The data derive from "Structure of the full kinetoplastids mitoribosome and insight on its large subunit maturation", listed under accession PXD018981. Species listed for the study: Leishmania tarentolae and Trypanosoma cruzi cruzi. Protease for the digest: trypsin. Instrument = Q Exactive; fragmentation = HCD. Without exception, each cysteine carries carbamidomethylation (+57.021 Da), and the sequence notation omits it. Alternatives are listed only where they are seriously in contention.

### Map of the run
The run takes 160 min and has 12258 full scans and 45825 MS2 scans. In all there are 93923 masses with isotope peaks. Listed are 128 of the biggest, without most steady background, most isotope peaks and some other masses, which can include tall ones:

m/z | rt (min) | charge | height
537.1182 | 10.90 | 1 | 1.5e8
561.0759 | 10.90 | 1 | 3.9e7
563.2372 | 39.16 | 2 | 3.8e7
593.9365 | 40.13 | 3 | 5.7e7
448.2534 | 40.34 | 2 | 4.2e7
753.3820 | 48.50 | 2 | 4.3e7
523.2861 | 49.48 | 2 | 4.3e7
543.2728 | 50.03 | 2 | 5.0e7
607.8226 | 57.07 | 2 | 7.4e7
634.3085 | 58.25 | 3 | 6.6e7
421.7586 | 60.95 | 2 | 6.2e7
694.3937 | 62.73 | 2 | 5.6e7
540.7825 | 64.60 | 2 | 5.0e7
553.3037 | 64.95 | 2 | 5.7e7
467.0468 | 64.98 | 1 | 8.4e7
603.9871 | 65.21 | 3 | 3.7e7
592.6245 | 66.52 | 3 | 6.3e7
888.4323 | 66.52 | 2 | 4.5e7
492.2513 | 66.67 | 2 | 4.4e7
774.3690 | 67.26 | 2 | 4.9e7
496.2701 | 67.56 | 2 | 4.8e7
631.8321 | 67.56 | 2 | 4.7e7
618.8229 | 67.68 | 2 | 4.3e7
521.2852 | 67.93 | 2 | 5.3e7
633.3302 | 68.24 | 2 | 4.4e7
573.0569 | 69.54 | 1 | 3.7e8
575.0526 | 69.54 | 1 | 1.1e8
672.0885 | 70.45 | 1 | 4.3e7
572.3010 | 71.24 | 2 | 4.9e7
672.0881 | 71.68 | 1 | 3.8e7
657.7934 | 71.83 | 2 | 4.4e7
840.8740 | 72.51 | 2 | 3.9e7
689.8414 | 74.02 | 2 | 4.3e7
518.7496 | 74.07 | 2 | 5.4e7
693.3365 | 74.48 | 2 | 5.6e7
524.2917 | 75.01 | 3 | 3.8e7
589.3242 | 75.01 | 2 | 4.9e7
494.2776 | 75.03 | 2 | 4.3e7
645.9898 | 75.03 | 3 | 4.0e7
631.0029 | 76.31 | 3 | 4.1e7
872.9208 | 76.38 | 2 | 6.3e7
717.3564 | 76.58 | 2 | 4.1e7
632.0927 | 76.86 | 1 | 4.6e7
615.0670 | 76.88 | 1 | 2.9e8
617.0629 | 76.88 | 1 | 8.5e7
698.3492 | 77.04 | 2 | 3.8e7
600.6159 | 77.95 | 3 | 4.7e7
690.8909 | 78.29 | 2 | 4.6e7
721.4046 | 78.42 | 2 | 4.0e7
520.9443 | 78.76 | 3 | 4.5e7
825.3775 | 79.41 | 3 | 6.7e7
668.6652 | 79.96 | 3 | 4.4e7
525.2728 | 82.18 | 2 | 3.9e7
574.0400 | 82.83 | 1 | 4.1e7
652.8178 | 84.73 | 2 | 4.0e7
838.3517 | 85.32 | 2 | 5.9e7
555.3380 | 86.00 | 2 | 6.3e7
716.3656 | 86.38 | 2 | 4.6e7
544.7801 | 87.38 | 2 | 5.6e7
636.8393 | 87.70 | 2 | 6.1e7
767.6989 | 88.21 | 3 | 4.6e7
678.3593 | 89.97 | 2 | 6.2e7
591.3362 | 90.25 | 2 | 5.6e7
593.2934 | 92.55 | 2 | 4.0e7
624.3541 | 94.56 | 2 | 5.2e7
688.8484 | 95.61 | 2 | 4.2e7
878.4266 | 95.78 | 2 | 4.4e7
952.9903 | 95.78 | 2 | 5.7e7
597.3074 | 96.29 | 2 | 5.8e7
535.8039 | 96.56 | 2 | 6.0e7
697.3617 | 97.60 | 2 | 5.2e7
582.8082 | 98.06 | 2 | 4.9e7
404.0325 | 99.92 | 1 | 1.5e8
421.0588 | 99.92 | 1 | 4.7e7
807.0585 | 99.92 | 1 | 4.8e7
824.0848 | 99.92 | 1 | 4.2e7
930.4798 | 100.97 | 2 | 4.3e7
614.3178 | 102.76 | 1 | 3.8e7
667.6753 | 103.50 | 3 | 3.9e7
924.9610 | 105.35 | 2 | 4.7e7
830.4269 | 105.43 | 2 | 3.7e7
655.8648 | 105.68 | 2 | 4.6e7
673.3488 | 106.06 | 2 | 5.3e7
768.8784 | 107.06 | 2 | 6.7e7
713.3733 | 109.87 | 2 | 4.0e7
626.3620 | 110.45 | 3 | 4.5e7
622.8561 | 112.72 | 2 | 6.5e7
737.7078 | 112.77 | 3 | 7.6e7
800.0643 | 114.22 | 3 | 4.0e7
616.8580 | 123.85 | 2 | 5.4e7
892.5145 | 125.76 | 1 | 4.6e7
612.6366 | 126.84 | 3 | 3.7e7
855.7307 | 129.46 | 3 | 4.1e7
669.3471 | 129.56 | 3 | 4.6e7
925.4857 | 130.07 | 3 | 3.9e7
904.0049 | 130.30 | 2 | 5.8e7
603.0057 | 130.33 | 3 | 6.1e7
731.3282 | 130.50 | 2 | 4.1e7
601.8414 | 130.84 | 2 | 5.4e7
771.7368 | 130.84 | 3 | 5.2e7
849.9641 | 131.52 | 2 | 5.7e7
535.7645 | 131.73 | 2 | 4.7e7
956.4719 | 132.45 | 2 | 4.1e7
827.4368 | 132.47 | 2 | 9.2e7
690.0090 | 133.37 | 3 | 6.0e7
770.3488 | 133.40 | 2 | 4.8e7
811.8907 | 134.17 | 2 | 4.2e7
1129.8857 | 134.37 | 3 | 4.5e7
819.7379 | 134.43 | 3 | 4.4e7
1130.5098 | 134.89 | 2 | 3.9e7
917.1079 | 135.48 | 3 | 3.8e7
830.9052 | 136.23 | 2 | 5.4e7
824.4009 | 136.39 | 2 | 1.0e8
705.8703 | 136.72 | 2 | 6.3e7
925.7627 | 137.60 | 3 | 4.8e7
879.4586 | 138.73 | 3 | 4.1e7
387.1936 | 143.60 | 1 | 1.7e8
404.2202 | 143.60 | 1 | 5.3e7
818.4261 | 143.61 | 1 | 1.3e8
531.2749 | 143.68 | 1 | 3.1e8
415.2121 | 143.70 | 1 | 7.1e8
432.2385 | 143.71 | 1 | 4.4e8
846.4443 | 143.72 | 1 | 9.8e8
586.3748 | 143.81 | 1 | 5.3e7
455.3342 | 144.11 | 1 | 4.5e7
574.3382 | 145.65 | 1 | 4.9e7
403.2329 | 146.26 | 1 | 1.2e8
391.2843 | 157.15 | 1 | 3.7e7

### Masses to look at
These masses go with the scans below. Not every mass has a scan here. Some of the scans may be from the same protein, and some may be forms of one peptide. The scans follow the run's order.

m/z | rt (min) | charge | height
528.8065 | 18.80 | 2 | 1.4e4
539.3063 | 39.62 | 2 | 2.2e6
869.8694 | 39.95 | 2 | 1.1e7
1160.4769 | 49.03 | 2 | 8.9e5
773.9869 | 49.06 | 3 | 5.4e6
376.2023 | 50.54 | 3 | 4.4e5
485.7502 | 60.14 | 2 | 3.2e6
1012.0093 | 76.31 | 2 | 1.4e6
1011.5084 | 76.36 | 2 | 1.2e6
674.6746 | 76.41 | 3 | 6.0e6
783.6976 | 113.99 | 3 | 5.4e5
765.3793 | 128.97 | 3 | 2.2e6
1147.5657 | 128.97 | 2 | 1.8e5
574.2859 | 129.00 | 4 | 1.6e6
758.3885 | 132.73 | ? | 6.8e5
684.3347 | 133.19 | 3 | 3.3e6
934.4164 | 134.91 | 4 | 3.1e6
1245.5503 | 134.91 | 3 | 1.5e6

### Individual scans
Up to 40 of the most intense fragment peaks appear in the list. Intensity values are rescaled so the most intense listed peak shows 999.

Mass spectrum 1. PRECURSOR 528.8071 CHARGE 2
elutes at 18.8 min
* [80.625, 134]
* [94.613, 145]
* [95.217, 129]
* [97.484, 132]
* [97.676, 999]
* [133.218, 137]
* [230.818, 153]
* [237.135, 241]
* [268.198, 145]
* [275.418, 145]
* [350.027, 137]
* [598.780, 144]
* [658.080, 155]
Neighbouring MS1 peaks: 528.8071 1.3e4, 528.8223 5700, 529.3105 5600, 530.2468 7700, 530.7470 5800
Fragment matches: 237.135 (b2)
Likeliest peptide: VHAVHPLQR
Posterior probability: 0.60
Other contenders: another sequence or form (prob. 0.40)

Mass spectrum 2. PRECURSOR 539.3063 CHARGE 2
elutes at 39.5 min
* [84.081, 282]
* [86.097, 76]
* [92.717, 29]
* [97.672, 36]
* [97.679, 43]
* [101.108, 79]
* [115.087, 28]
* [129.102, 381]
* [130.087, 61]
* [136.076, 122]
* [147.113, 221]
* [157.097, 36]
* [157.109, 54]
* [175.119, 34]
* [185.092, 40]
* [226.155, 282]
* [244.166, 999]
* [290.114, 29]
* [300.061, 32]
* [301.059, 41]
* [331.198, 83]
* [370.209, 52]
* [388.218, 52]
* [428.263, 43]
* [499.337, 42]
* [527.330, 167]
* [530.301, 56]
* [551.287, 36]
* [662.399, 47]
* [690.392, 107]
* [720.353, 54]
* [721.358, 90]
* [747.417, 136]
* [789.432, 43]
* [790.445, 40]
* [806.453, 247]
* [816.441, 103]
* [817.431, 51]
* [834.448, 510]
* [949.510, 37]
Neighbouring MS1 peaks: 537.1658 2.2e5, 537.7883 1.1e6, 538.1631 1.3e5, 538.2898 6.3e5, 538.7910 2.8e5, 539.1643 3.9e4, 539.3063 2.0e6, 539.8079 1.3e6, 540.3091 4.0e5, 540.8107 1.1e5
Fragment matches: 147.113 (y1) | 244.166 (y2) | 331.198 (y3) | 388.218 (y4) | 551.287 (y5) | 428.263 (b4) | 527.330 (b5) | 690.392 (b6) | 747.417 (b7) | 834.448 (b8) | 129.102 (y1-H2O) | 130.087 (y1-NH3) | 226.155 (y2-H2O) | 370.209 (y4-H2O) | 816.441 (b8-H2O) | 499.337 (a5) | 662.399 (a6) | 806.453 (a8) | 530.301 (p-H2O++) | 157.097 (internal SP-CO) | 185.092 (internal SP) | 84.081 (immonium K-NH3) | 86.097 (immonium L/I) | 101.108 (immonium K) | 136.076 (immonium Y)
Likeliest peptide: RTGLVYGSPK
Posterior probability: 0.99

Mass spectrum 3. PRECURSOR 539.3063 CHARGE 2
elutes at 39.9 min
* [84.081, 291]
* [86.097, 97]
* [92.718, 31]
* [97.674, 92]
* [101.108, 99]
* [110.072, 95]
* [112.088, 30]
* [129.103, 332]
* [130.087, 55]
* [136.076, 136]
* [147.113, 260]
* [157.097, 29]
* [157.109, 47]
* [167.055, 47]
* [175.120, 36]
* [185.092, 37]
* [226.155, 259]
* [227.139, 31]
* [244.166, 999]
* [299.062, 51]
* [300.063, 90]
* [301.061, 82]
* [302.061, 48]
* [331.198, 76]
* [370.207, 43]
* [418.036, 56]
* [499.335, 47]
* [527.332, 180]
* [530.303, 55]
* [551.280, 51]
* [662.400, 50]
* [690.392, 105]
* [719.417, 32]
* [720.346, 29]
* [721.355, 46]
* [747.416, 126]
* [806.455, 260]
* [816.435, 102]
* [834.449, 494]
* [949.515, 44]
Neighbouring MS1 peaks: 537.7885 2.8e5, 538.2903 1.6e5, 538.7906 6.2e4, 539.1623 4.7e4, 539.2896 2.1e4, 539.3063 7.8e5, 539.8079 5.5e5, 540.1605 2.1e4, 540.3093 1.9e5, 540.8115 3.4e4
The same precursor as scan 2 and at about the same time. Recurring here: that scan's b5, b6, b7, b8, y1, y2, y3 and y5.
Fragment matches: 147.113 (y1) | 244.166 (y2) | 331.198 (y3) | 551.280 (y5) | 527.332 (b5) | 690.392 (b6) | 747.416 (b7) | 834.449 (b8) | 129.103 (y1-H2O) | 130.087 (y1-NH3) | 226.155 (y2-H2O) | 227.139 (y2-NH3) | 370.207 (y4-H2O) | 816.435 (b8-H2O) | 499.335 (a5) | 662.400 (a6) | 719.417 (a7) | 806.455 (a8) | 530.303 (p-H2O++) | 157.097 (internal SP-CO) | 185.092 (internal SP) | 84.081 (immonium K-NH3) | 86.097 (immonium L/I) | 101.108 (immonium K) | 112.088 (immonium R-NH3) | 136.076 (immonium Y)
Likeliest peptide: RTGLVYGSPK
Posterior probability: 0.99

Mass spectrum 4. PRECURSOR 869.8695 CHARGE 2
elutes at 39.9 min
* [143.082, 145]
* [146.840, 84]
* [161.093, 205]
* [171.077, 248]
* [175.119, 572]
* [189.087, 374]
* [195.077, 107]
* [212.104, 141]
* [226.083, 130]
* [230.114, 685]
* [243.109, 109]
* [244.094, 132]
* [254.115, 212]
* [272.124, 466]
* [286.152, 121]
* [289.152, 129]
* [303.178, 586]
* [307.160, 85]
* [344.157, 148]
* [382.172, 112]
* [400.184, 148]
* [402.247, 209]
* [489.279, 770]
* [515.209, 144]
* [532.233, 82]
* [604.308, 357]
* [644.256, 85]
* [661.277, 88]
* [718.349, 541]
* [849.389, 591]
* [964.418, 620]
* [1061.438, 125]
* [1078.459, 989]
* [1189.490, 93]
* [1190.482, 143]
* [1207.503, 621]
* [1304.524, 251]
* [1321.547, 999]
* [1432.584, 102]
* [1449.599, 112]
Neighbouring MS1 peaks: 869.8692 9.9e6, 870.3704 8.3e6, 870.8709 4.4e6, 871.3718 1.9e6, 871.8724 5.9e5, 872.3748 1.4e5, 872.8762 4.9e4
Fragment matches: 175.119 (y1) | 303.178 (y2) | 402.247 (y3) | 489.279 (y4) | 604.308 (y5) | 718.349 (y6) | 849.389 (y7) | 964.418 (y8) | 1078.459 (y9) | 1207.503 (y10) | 1321.547 (y11) | 1449.599 (y12) | 189.087 (b2) | 532.233 (b5) | 661.277 (b6) | 286.152 (y2-NH3) | 1061.438 (y9-NH3) | 1189.490 (y10-H2O) | 1190.482 (y10-NH3) | 1304.524 (y11-NH3) | 1432.584 (y12-NH3) | 171.077 (b2-H2O) | 272.124 (b3-H2O) | 400.184 (b4-H2O) | 515.209 (b5-NH3) | 644.256 (b6-NH3) | 161.093 (a2) | 212.104 (internal TQ-H2O) | 226.083 (internal NE-H2O) | 230.114 (internal TQ) | 243.109 (internal QN) | 244.094 (internal NE) | 344.157 (internal TQN)
Likeliest peptide: STTQNENDMNDSVQR
Posterior probability: 0.99

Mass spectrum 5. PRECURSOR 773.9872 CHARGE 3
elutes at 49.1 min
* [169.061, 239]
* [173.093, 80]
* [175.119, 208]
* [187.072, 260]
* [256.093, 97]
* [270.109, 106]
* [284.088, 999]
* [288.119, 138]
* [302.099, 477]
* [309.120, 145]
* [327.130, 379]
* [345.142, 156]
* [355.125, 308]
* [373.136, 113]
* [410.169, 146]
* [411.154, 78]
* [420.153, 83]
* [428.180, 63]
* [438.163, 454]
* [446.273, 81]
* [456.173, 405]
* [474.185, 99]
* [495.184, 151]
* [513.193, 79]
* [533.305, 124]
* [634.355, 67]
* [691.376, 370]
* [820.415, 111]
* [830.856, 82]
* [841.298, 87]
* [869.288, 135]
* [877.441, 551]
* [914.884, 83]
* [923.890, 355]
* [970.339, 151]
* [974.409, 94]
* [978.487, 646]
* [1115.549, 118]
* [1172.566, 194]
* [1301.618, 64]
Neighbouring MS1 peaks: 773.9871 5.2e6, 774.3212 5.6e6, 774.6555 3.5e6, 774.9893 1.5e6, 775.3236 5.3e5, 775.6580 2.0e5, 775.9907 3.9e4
Fragment matches: 175.119 (y1) | 446.273 (y4) | 533.305 (y5) | 634.355 (y6) | 691.376 (y7) | 820.415 (y8) | 877.441 (y9) | 978.487 (y10) | 1115.549 (y11) | 1172.566 (y12) | 1301.618 (y13) | 830.856 (y16++) | 923.890 (y18++) | 974.409 (y19++) | 187.072 (b2) | 302.099 (b3) | 373.136 (b4) | 474.185 (b5) | 914.884 (y18-H2O++) | 169.061 (b2-H2O) | 284.088 (b3-H2O) | 355.125 (b4-H2O) | 456.173 (b5-H2O) | 513.193 (b6-H2O) | 345.142 (a4) | 173.093 (internal AT) | 270.109 (internal DAT-H2O) | 288.119 (internal DAT)
Likeliest peptide: EGDATGEEDDEGHTGEGTSSALR
Posterior probability: 0.99

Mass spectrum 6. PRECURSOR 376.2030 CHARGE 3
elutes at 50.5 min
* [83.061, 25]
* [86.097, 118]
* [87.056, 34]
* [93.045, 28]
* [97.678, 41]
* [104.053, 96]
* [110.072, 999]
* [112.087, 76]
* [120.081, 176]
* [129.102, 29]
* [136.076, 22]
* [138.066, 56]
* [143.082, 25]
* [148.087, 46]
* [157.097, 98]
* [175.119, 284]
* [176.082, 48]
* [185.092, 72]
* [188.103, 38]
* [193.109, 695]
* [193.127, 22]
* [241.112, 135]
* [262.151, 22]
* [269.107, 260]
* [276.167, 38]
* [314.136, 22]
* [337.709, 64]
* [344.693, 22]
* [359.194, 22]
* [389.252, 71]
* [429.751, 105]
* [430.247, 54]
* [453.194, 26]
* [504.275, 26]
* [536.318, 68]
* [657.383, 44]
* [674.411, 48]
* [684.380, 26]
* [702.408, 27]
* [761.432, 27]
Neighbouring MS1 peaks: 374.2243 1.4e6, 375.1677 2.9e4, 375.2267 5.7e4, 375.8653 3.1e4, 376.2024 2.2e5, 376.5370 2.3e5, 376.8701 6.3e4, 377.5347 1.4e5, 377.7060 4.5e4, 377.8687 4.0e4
Fragment matches: 175.119 (y1) | 674.411 (y5) | 337.709 (y5++) | 429.751 (y7++) | 269.107 (b2) | 453.194 (b4) | 657.383 (y5-NH3) | 241.112 (a2) | 157.097 (internal PS-CO) | 185.092 (internal PS) | 684.380 (internal PSPFVR) | 104.053 (immonium M) | 110.072 (immonium H) | 112.087 (immonium R-NH3) | 120.081 (immonium F)
Likeliest peptide: HMPSPFVRR
Posterior probability: 0.99

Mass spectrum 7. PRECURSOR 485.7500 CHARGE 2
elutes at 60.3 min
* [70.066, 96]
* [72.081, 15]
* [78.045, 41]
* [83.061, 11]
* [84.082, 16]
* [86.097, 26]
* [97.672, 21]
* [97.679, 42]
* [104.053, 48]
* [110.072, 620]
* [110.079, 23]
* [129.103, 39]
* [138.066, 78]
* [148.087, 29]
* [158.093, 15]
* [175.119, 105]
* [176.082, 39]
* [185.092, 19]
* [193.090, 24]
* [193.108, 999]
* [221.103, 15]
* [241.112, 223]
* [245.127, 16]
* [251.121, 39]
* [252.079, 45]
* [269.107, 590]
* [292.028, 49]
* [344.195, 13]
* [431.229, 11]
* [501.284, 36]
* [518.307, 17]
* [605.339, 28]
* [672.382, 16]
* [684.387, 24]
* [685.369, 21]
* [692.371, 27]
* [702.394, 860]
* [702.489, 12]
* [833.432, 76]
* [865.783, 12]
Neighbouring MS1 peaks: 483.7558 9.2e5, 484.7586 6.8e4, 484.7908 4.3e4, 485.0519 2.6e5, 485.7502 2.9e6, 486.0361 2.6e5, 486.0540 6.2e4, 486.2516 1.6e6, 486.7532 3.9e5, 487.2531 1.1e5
Relative to scan 6, the neutral mass is about 156.10 Da lighter. The peaks in common include scan 6's b2 and y1. Shifted by that mass: that scan's y5 to 518.307 (y4 here).
Fragment matches: 175.119 (y1) | 518.307 (y4) | 605.339 (y5) | 702.394 (y6) | 833.432 (y7) | 269.107 (b2) | 158.093 (y1-NH3) | 501.284 (y4-NH3) | 684.387 (y6-H2O) | 685.369 (y6-NH3) | 241.112 (a2) | 185.092 (internal PS) | 245.127 (internal PF) | 344.195 (internal PFV) | 431.229 (internal SPFV) | 70.066 (immonium P) | 72.081 (immonium V) | 104.053 (immonium M) | 110.072 (immonium H)
Likeliest peptide: HMPSPFVR
Posterior probability: 0.99

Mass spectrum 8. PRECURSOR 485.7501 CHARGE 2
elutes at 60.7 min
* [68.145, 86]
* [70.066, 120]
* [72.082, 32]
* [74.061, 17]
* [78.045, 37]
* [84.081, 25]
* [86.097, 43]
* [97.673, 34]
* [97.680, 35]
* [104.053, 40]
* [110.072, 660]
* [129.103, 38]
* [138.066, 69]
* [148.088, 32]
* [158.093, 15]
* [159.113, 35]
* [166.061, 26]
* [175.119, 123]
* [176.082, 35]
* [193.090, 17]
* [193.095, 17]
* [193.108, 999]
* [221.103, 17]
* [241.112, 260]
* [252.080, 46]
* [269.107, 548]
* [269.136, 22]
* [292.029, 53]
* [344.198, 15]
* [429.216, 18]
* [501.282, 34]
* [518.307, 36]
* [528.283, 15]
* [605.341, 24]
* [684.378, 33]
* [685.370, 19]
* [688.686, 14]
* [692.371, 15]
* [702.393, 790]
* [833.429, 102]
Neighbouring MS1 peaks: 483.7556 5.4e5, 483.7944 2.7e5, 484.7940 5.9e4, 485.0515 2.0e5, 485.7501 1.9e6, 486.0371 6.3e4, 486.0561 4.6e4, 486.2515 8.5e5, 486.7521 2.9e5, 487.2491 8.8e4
Same precursor as scan 7 and at about the same time. Recurring here: scan 7's b2, y1, y4, y5, y6 and y7.
Fragment matches: 175.119 (y1) | 518.307 (y4) | 605.341 (y5) | 702.393 (y6) | 833.429 (y7) | 269.107 (b2) | 158.093 (y1-NH3) | 501.282 (y4-NH3) | 684.378 (y6-H2O) | 685.370 (y6-NH3) | 241.112 (a2) | 344.198 (internal PFV) | 429.216 (internal PSPF) | 528.283 (internal PSPFV) | 70.066 (immonium P) | 72.082 (immonium V) | 104.053 (immonium M) | 110.072 (immonium H)
Likeliest peptide: HMPSPFVR
Posterior probability: 0.99

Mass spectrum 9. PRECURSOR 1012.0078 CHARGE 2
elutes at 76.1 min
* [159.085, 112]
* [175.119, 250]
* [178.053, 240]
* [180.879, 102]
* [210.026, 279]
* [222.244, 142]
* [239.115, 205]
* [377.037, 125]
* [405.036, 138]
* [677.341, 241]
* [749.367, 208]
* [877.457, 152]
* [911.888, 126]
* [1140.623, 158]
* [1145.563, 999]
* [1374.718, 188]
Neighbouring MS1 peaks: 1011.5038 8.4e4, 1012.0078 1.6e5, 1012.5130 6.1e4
Fragment matches: 175.119 (y1) | 677.341 (y6) | 1145.563 (y10) | 1374.718 (y12) | 749.367 (b6) | 877.457 (b7) | 239.115 (internal TH)
Likeliest peptide: VYFTHTKPEELPGGYQR selected as M+1
Posterior probability: 0.90

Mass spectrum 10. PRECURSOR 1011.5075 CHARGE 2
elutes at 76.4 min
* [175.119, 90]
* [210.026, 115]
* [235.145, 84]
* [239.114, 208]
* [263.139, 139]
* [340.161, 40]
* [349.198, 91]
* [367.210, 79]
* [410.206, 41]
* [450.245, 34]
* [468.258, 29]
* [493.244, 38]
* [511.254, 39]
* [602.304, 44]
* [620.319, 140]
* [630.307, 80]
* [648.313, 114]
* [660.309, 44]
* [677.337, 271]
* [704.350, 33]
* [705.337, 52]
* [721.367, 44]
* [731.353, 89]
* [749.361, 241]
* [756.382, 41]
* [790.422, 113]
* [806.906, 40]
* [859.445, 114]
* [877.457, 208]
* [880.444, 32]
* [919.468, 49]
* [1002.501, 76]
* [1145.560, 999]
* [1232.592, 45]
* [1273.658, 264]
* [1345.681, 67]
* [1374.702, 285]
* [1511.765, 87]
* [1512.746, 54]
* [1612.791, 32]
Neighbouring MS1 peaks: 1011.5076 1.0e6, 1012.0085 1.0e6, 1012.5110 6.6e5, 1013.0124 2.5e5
Fragment matches: 175.119 (y1) | 677.337 (y6) | 790.422 (y7) | 919.468 (y8) | 1145.560 (y10) | 1273.658 (y11) | 1374.702 (y12) | 1511.765 (y13) | 756.382 (y13++) | 1612.791 (y14) | 806.906 (y14++) | 880.444 (y15++) | 263.139 (b2) | 410.206 (b3) | 511.254 (b4) | 648.313 (b5) | 749.361 (b6) | 877.457 (b7) | 1232.592 (b10) | 1345.681 (b11) | 660.309 (y6-NH3) | 493.244 (b4-H2O) | 630.307 (b5-H2O) | 731.353 (b6-H2O) | 859.445 (b7-H2O) | 235.145 (a2) | 620.319 (a5) | 721.367 (a6) | 1002.501 (p-H2O++) | 239.114 (internal TH) | 340.161 (internal THT) | 349.198 (internal HTK-H2O) | 367.210 (internal HTK) | 468.258 (internal THTK)
Likeliest peptide: VYFTHTKPEELPGGYQR
Posterior probability: 0.99

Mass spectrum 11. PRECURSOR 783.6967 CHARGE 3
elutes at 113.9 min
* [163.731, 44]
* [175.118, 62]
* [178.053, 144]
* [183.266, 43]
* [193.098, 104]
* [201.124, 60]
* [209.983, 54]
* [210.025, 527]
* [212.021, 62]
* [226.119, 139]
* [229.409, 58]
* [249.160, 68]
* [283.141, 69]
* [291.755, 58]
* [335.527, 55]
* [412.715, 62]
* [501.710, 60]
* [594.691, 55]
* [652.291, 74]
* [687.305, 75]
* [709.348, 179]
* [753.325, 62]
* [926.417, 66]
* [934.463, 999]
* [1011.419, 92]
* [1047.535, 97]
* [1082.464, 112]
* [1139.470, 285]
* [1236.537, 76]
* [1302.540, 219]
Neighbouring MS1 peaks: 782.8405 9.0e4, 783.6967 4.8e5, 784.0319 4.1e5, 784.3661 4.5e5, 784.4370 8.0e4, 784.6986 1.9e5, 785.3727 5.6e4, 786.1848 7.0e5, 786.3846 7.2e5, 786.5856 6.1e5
Fragment matches: 709.348 (y6) | 934.463 (y8) | 1047.535 (y9) | 652.291 (b5) | 753.325 (b6) | 1011.419 (b8) | 1082.464 (b9) | 1139.470 (b10) | 1302.540 (b11) | 226.119 (internal PQ) | 283.141 (internal PQG) | 687.305 (internal PQGFEQ)
Likeliest peptide: HVDWNTEEAGYLPQGFEQTK
Posterior probability: 0.90

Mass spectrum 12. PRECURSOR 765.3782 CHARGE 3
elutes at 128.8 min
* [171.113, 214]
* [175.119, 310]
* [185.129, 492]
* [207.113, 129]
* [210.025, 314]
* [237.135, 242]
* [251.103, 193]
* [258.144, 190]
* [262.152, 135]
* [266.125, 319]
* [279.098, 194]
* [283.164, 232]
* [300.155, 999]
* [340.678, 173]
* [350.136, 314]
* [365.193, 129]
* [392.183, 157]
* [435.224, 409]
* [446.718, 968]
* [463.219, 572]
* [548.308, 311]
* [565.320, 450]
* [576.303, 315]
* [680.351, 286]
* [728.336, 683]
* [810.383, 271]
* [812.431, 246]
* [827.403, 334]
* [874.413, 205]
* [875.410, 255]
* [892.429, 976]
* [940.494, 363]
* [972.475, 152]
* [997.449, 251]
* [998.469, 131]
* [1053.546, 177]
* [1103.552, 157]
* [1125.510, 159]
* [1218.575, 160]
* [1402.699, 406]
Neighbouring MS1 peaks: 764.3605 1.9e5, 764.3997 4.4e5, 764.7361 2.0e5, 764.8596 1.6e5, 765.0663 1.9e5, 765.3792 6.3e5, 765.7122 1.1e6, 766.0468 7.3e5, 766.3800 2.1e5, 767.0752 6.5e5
Fragment matches: 175.119 (y1) | 262.152 (y2) | 565.320 (y4) | 283.164 (y4++) | 680.351 (y5) | 340.678 (y5++) | 892.429 (y7) | 446.718 (y7++) | 810.383 (y13++) | 185.129 (b2) | 300.155 (b3) | 463.219 (b4) | 576.303 (b5) | 812.431 (b7) | 940.494 (b8) | 1402.699 (b12) | 874.413 (y7-H2O) | 875.410 (y7-NH3) | 435.224 (a4) | 548.308 (a5) | 237.135 (internal VH) | 251.103 (internal DY-CO) | 266.125 (internal HQ) | 279.098 (internal DY) | 350.136 (internal ADY) | 365.193 (internal VHQ) | 392.183 (internal DYL)
Likeliest peptide: LADYLVHQLSFDPDDFRSR
Posterior probability: 0.99

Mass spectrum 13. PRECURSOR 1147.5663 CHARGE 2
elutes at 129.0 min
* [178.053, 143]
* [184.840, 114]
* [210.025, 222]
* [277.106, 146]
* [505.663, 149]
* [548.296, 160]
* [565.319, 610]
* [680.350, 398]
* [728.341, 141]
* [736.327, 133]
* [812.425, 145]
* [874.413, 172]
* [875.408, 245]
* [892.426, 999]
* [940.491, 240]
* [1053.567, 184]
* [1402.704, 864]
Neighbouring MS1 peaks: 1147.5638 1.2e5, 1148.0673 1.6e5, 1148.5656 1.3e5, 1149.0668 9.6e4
The same neutral mass as scan 12, in a different charge state and at about the same time. The peaks in common include scan 12's b7, b8, b12, y4, y5 and y7.
Fragment matches: 565.319 (y4) | 680.350 (y5) | 892.426 (y7) | 812.425 (b7) | 940.491 (b8) | 1053.567 (b9) | 1402.704 (b12) | 548.296 (y4-NH3) | 874.413 (y7-H2O) | 875.408 (y7-NH3)
Likeliest peptide: LADYLVHQLSFDPDDFRSR
Posterior probability: 0.90

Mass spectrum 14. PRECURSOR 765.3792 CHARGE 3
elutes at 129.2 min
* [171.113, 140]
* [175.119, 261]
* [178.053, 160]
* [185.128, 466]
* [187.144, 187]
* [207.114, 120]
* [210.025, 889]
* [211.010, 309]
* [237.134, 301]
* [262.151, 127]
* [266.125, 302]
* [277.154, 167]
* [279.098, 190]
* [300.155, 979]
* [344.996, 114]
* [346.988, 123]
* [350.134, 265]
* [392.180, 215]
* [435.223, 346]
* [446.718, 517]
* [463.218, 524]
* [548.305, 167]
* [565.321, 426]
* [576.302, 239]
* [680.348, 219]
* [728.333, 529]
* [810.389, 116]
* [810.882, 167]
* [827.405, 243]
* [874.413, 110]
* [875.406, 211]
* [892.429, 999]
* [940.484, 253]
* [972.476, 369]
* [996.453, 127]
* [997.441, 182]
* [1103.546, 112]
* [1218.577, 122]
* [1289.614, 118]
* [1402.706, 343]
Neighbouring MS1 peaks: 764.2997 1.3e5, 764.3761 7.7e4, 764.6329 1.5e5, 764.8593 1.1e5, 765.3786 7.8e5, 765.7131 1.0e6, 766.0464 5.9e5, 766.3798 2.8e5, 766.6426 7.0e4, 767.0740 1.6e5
The same neutral mass as scan 13, at another charge and at about the same time. Recurring here: that scan's b8, b12, y4, y5 and y7.
Fragment matches: 175.119 (y1) | 262.151 (y2) | 565.321 (y4) | 680.348 (y5) | 892.429 (y7) | 446.718 (y7++) | 810.389 (y13++) | 185.128 (b2) | 300.155 (b3) | 463.218 (b4) | 576.302 (b5) | 940.484 (b8) | 1402.706 (b12) | 874.413 (y7-H2O) | 875.406 (y7-NH3) | 435.223 (a4) | 548.305 (a5) | 237.134 (internal VH) | 266.125 (internal HQ) | 277.154 (internal YL) | 279.098 (internal DY) | 350.134 (internal ADY) | 392.180 (internal DYL)
Likeliest peptide: LADYLVHQLSFDPDDFRSR
Posterior probability: 0.99

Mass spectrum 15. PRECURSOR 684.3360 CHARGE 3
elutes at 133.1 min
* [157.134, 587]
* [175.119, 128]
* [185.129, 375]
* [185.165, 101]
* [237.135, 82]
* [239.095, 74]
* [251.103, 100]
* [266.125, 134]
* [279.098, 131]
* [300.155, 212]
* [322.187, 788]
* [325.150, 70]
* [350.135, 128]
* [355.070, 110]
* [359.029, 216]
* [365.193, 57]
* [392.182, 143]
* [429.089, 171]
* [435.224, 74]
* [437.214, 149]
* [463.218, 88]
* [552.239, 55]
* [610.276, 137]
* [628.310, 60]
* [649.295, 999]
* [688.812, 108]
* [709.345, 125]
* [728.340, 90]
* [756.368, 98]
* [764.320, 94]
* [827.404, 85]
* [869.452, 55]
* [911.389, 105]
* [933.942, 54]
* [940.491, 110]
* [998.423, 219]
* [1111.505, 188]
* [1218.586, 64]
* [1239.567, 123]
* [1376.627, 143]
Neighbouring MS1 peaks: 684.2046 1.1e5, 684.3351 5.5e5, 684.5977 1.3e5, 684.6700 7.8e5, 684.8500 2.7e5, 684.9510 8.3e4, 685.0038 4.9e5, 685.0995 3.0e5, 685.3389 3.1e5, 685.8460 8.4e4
Against scan 12, this peptide measures about 243.13 Da lighter. Recurring here: scan 12's b2, b3, b4, b8 and y1. Shifted by that mass, divided by the ion's charge: that scan's y4 to 322.187 (y2 here), y5 to 437.214 (y3 here), y7 to 649.295 (y5 here), y7++ to 325.150 (y5++ here), y13++ to 688.812 (y11++ here).
Fragment matches: 175.119 (y1) | 322.187 (y2) | 437.214 (y3) | 552.239 (y4) | 649.295 (y5) | 325.150 (y5++) | 764.320 (y6) | 911.389 (y7) | 998.423 (y8) | 1111.505 (y9) | 1239.567 (y10) | 1376.627 (y11) | 688.812 (y11++) | 933.942 (y15++) | 185.129 (b2) | 300.155 (b3) | 463.218 (b4) | 940.491 (b8) | 157.134 (a2) | 435.224 (a4) | 237.135 (internal VH) | 251.103 (internal DY-CO) | 266.125 (internal HQ) | 279.098 (internal DY) | 350.135 (internal ADY) | 365.193 (internal VHQ) | 392.182 (internal DYL)
Likeliest peptide: LADYLVHQLSFDPDDFR
Posterior probability: 0.99

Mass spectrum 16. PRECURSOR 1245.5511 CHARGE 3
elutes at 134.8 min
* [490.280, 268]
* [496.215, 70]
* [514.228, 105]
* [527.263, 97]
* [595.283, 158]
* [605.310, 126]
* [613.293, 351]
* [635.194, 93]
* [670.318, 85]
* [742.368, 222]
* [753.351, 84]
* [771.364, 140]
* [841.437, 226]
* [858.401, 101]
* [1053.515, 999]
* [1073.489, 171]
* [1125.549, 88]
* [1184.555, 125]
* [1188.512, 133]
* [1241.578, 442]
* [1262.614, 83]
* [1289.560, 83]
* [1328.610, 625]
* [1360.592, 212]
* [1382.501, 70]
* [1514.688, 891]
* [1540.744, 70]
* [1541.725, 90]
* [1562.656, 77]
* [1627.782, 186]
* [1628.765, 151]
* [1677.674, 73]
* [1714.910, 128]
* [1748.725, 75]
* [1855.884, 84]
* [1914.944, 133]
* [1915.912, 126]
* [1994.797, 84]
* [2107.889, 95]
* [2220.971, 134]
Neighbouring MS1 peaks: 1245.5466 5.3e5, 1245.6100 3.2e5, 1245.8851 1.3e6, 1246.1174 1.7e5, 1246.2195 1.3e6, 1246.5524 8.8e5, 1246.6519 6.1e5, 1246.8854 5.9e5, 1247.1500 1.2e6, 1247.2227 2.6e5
Fragment matches: 490.280 (y4) | 605.310 (y5) | 742.368 (y6) | 841.437 (y7) | 1053.515 (y9) | 527.263 (y9++) | 1184.555 (y10) | 1241.578 (y11) | 1328.610 (y12) | 1514.688 (y13) | 1627.782 (y14) | 1855.884 (y16) | 514.228 (b5) | 613.293 (b6) | 670.318 (b7) | 771.364 (b8) | 858.401 (b9) | 1073.489 (b12) | 1188.512 (b13) | 1289.560 (b14) | 1360.592 (b15) | 1562.656 (b17) | 1677.674 (b18) | 1748.725 (b19) | 1994.797 (b21) | 2107.889 (b22) | 2220.971 (b23) | 496.215 (b5-H2O) | 595.283 (b6-H2O) | 753.351 (b8-H2O)
Likeliest peptide: HSSTTVGTSSGADTASDDAMDLIWSGMPDVHDAMLR
Posterior probability: 0.99

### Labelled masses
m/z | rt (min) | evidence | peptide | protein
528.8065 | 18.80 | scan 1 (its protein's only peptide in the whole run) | VHAVHPLQR (uncertain) | Elongation factor-1 gamma (A0A640K9V4), if the peptide is right (rests on one peptide)
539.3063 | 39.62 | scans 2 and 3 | RTGLVYGSPK | Uncharacterized protein (A0A640KBM2)
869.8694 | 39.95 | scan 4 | STTQNENDMNDSVQR | Uncharacterized protein (A0A640KBM2)
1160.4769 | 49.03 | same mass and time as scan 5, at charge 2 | EGDATGEEDDEGHTGEGTSSALR | Uncharacterized protein (A0A640KBM2)
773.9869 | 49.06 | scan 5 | EGDATGEEDDEGHTGEGTSSALR | Uncharacterized protein (A0A640KBM2)
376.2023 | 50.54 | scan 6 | HMPSPFVRR | Uncharacterized protein (A0A640KBM2)
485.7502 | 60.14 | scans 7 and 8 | HMPSPFVR | Uncharacterized protein (A0A640KBM2)
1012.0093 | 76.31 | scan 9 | VYFTHTKPEELPGGYQR selected as M+1 | Uncharacterized protein (A0A640KBM2)
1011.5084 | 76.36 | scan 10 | VYFTHTKPEELPGGYQR | Uncharacterized protein (A0A640KBM2)
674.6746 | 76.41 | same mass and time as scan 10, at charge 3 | VYFTHTKPEELPGGYQR | Uncharacterized protein (A0A640KBM2)
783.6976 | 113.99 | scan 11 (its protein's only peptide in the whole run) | HVDWNTEEAGYLPQGFEQTK | Uncharacterized protein (A0A640KJQ9) (rests on one peptide)
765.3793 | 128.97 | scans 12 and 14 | LADYLVHQLSFDPDDFRSR | Uncharacterized protein (A0A640KBM2)
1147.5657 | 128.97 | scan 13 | LADYLVHQLSFDPDDFRSR | Uncharacterized protein (A0A640KBM2)
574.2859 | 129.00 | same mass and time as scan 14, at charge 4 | LADYLVHQLSFDPDDFRSR | Uncharacterized protein (A0A640KBM2)
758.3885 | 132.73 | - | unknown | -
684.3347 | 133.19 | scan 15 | LADYLVHQLSFDPDDFR | Uncharacterized protein (A0A640KBM2)
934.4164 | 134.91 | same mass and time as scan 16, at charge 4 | HSSTTVGTSSGADTASDDAMDLIWSGMPDVHDAMLR | Uncharacterized protein (A0A640KBM2)
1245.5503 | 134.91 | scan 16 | HSSTTVGTSSGADTASDDAMDLIWSGMPDVHDAMLR | Uncharacterized protein (A0A640KBM2)

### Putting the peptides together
- Scans 2, 3, 4, 5, 6, 7, 8, 9, 10, 12, 13, 14, 15 and 16: 9 peptides of Uncharacterized protein (LtaPh_1405900, A0A640KBM2). These scans cover residues 100-150, 238-269, 277-286 and 294-329 of its 495 residues.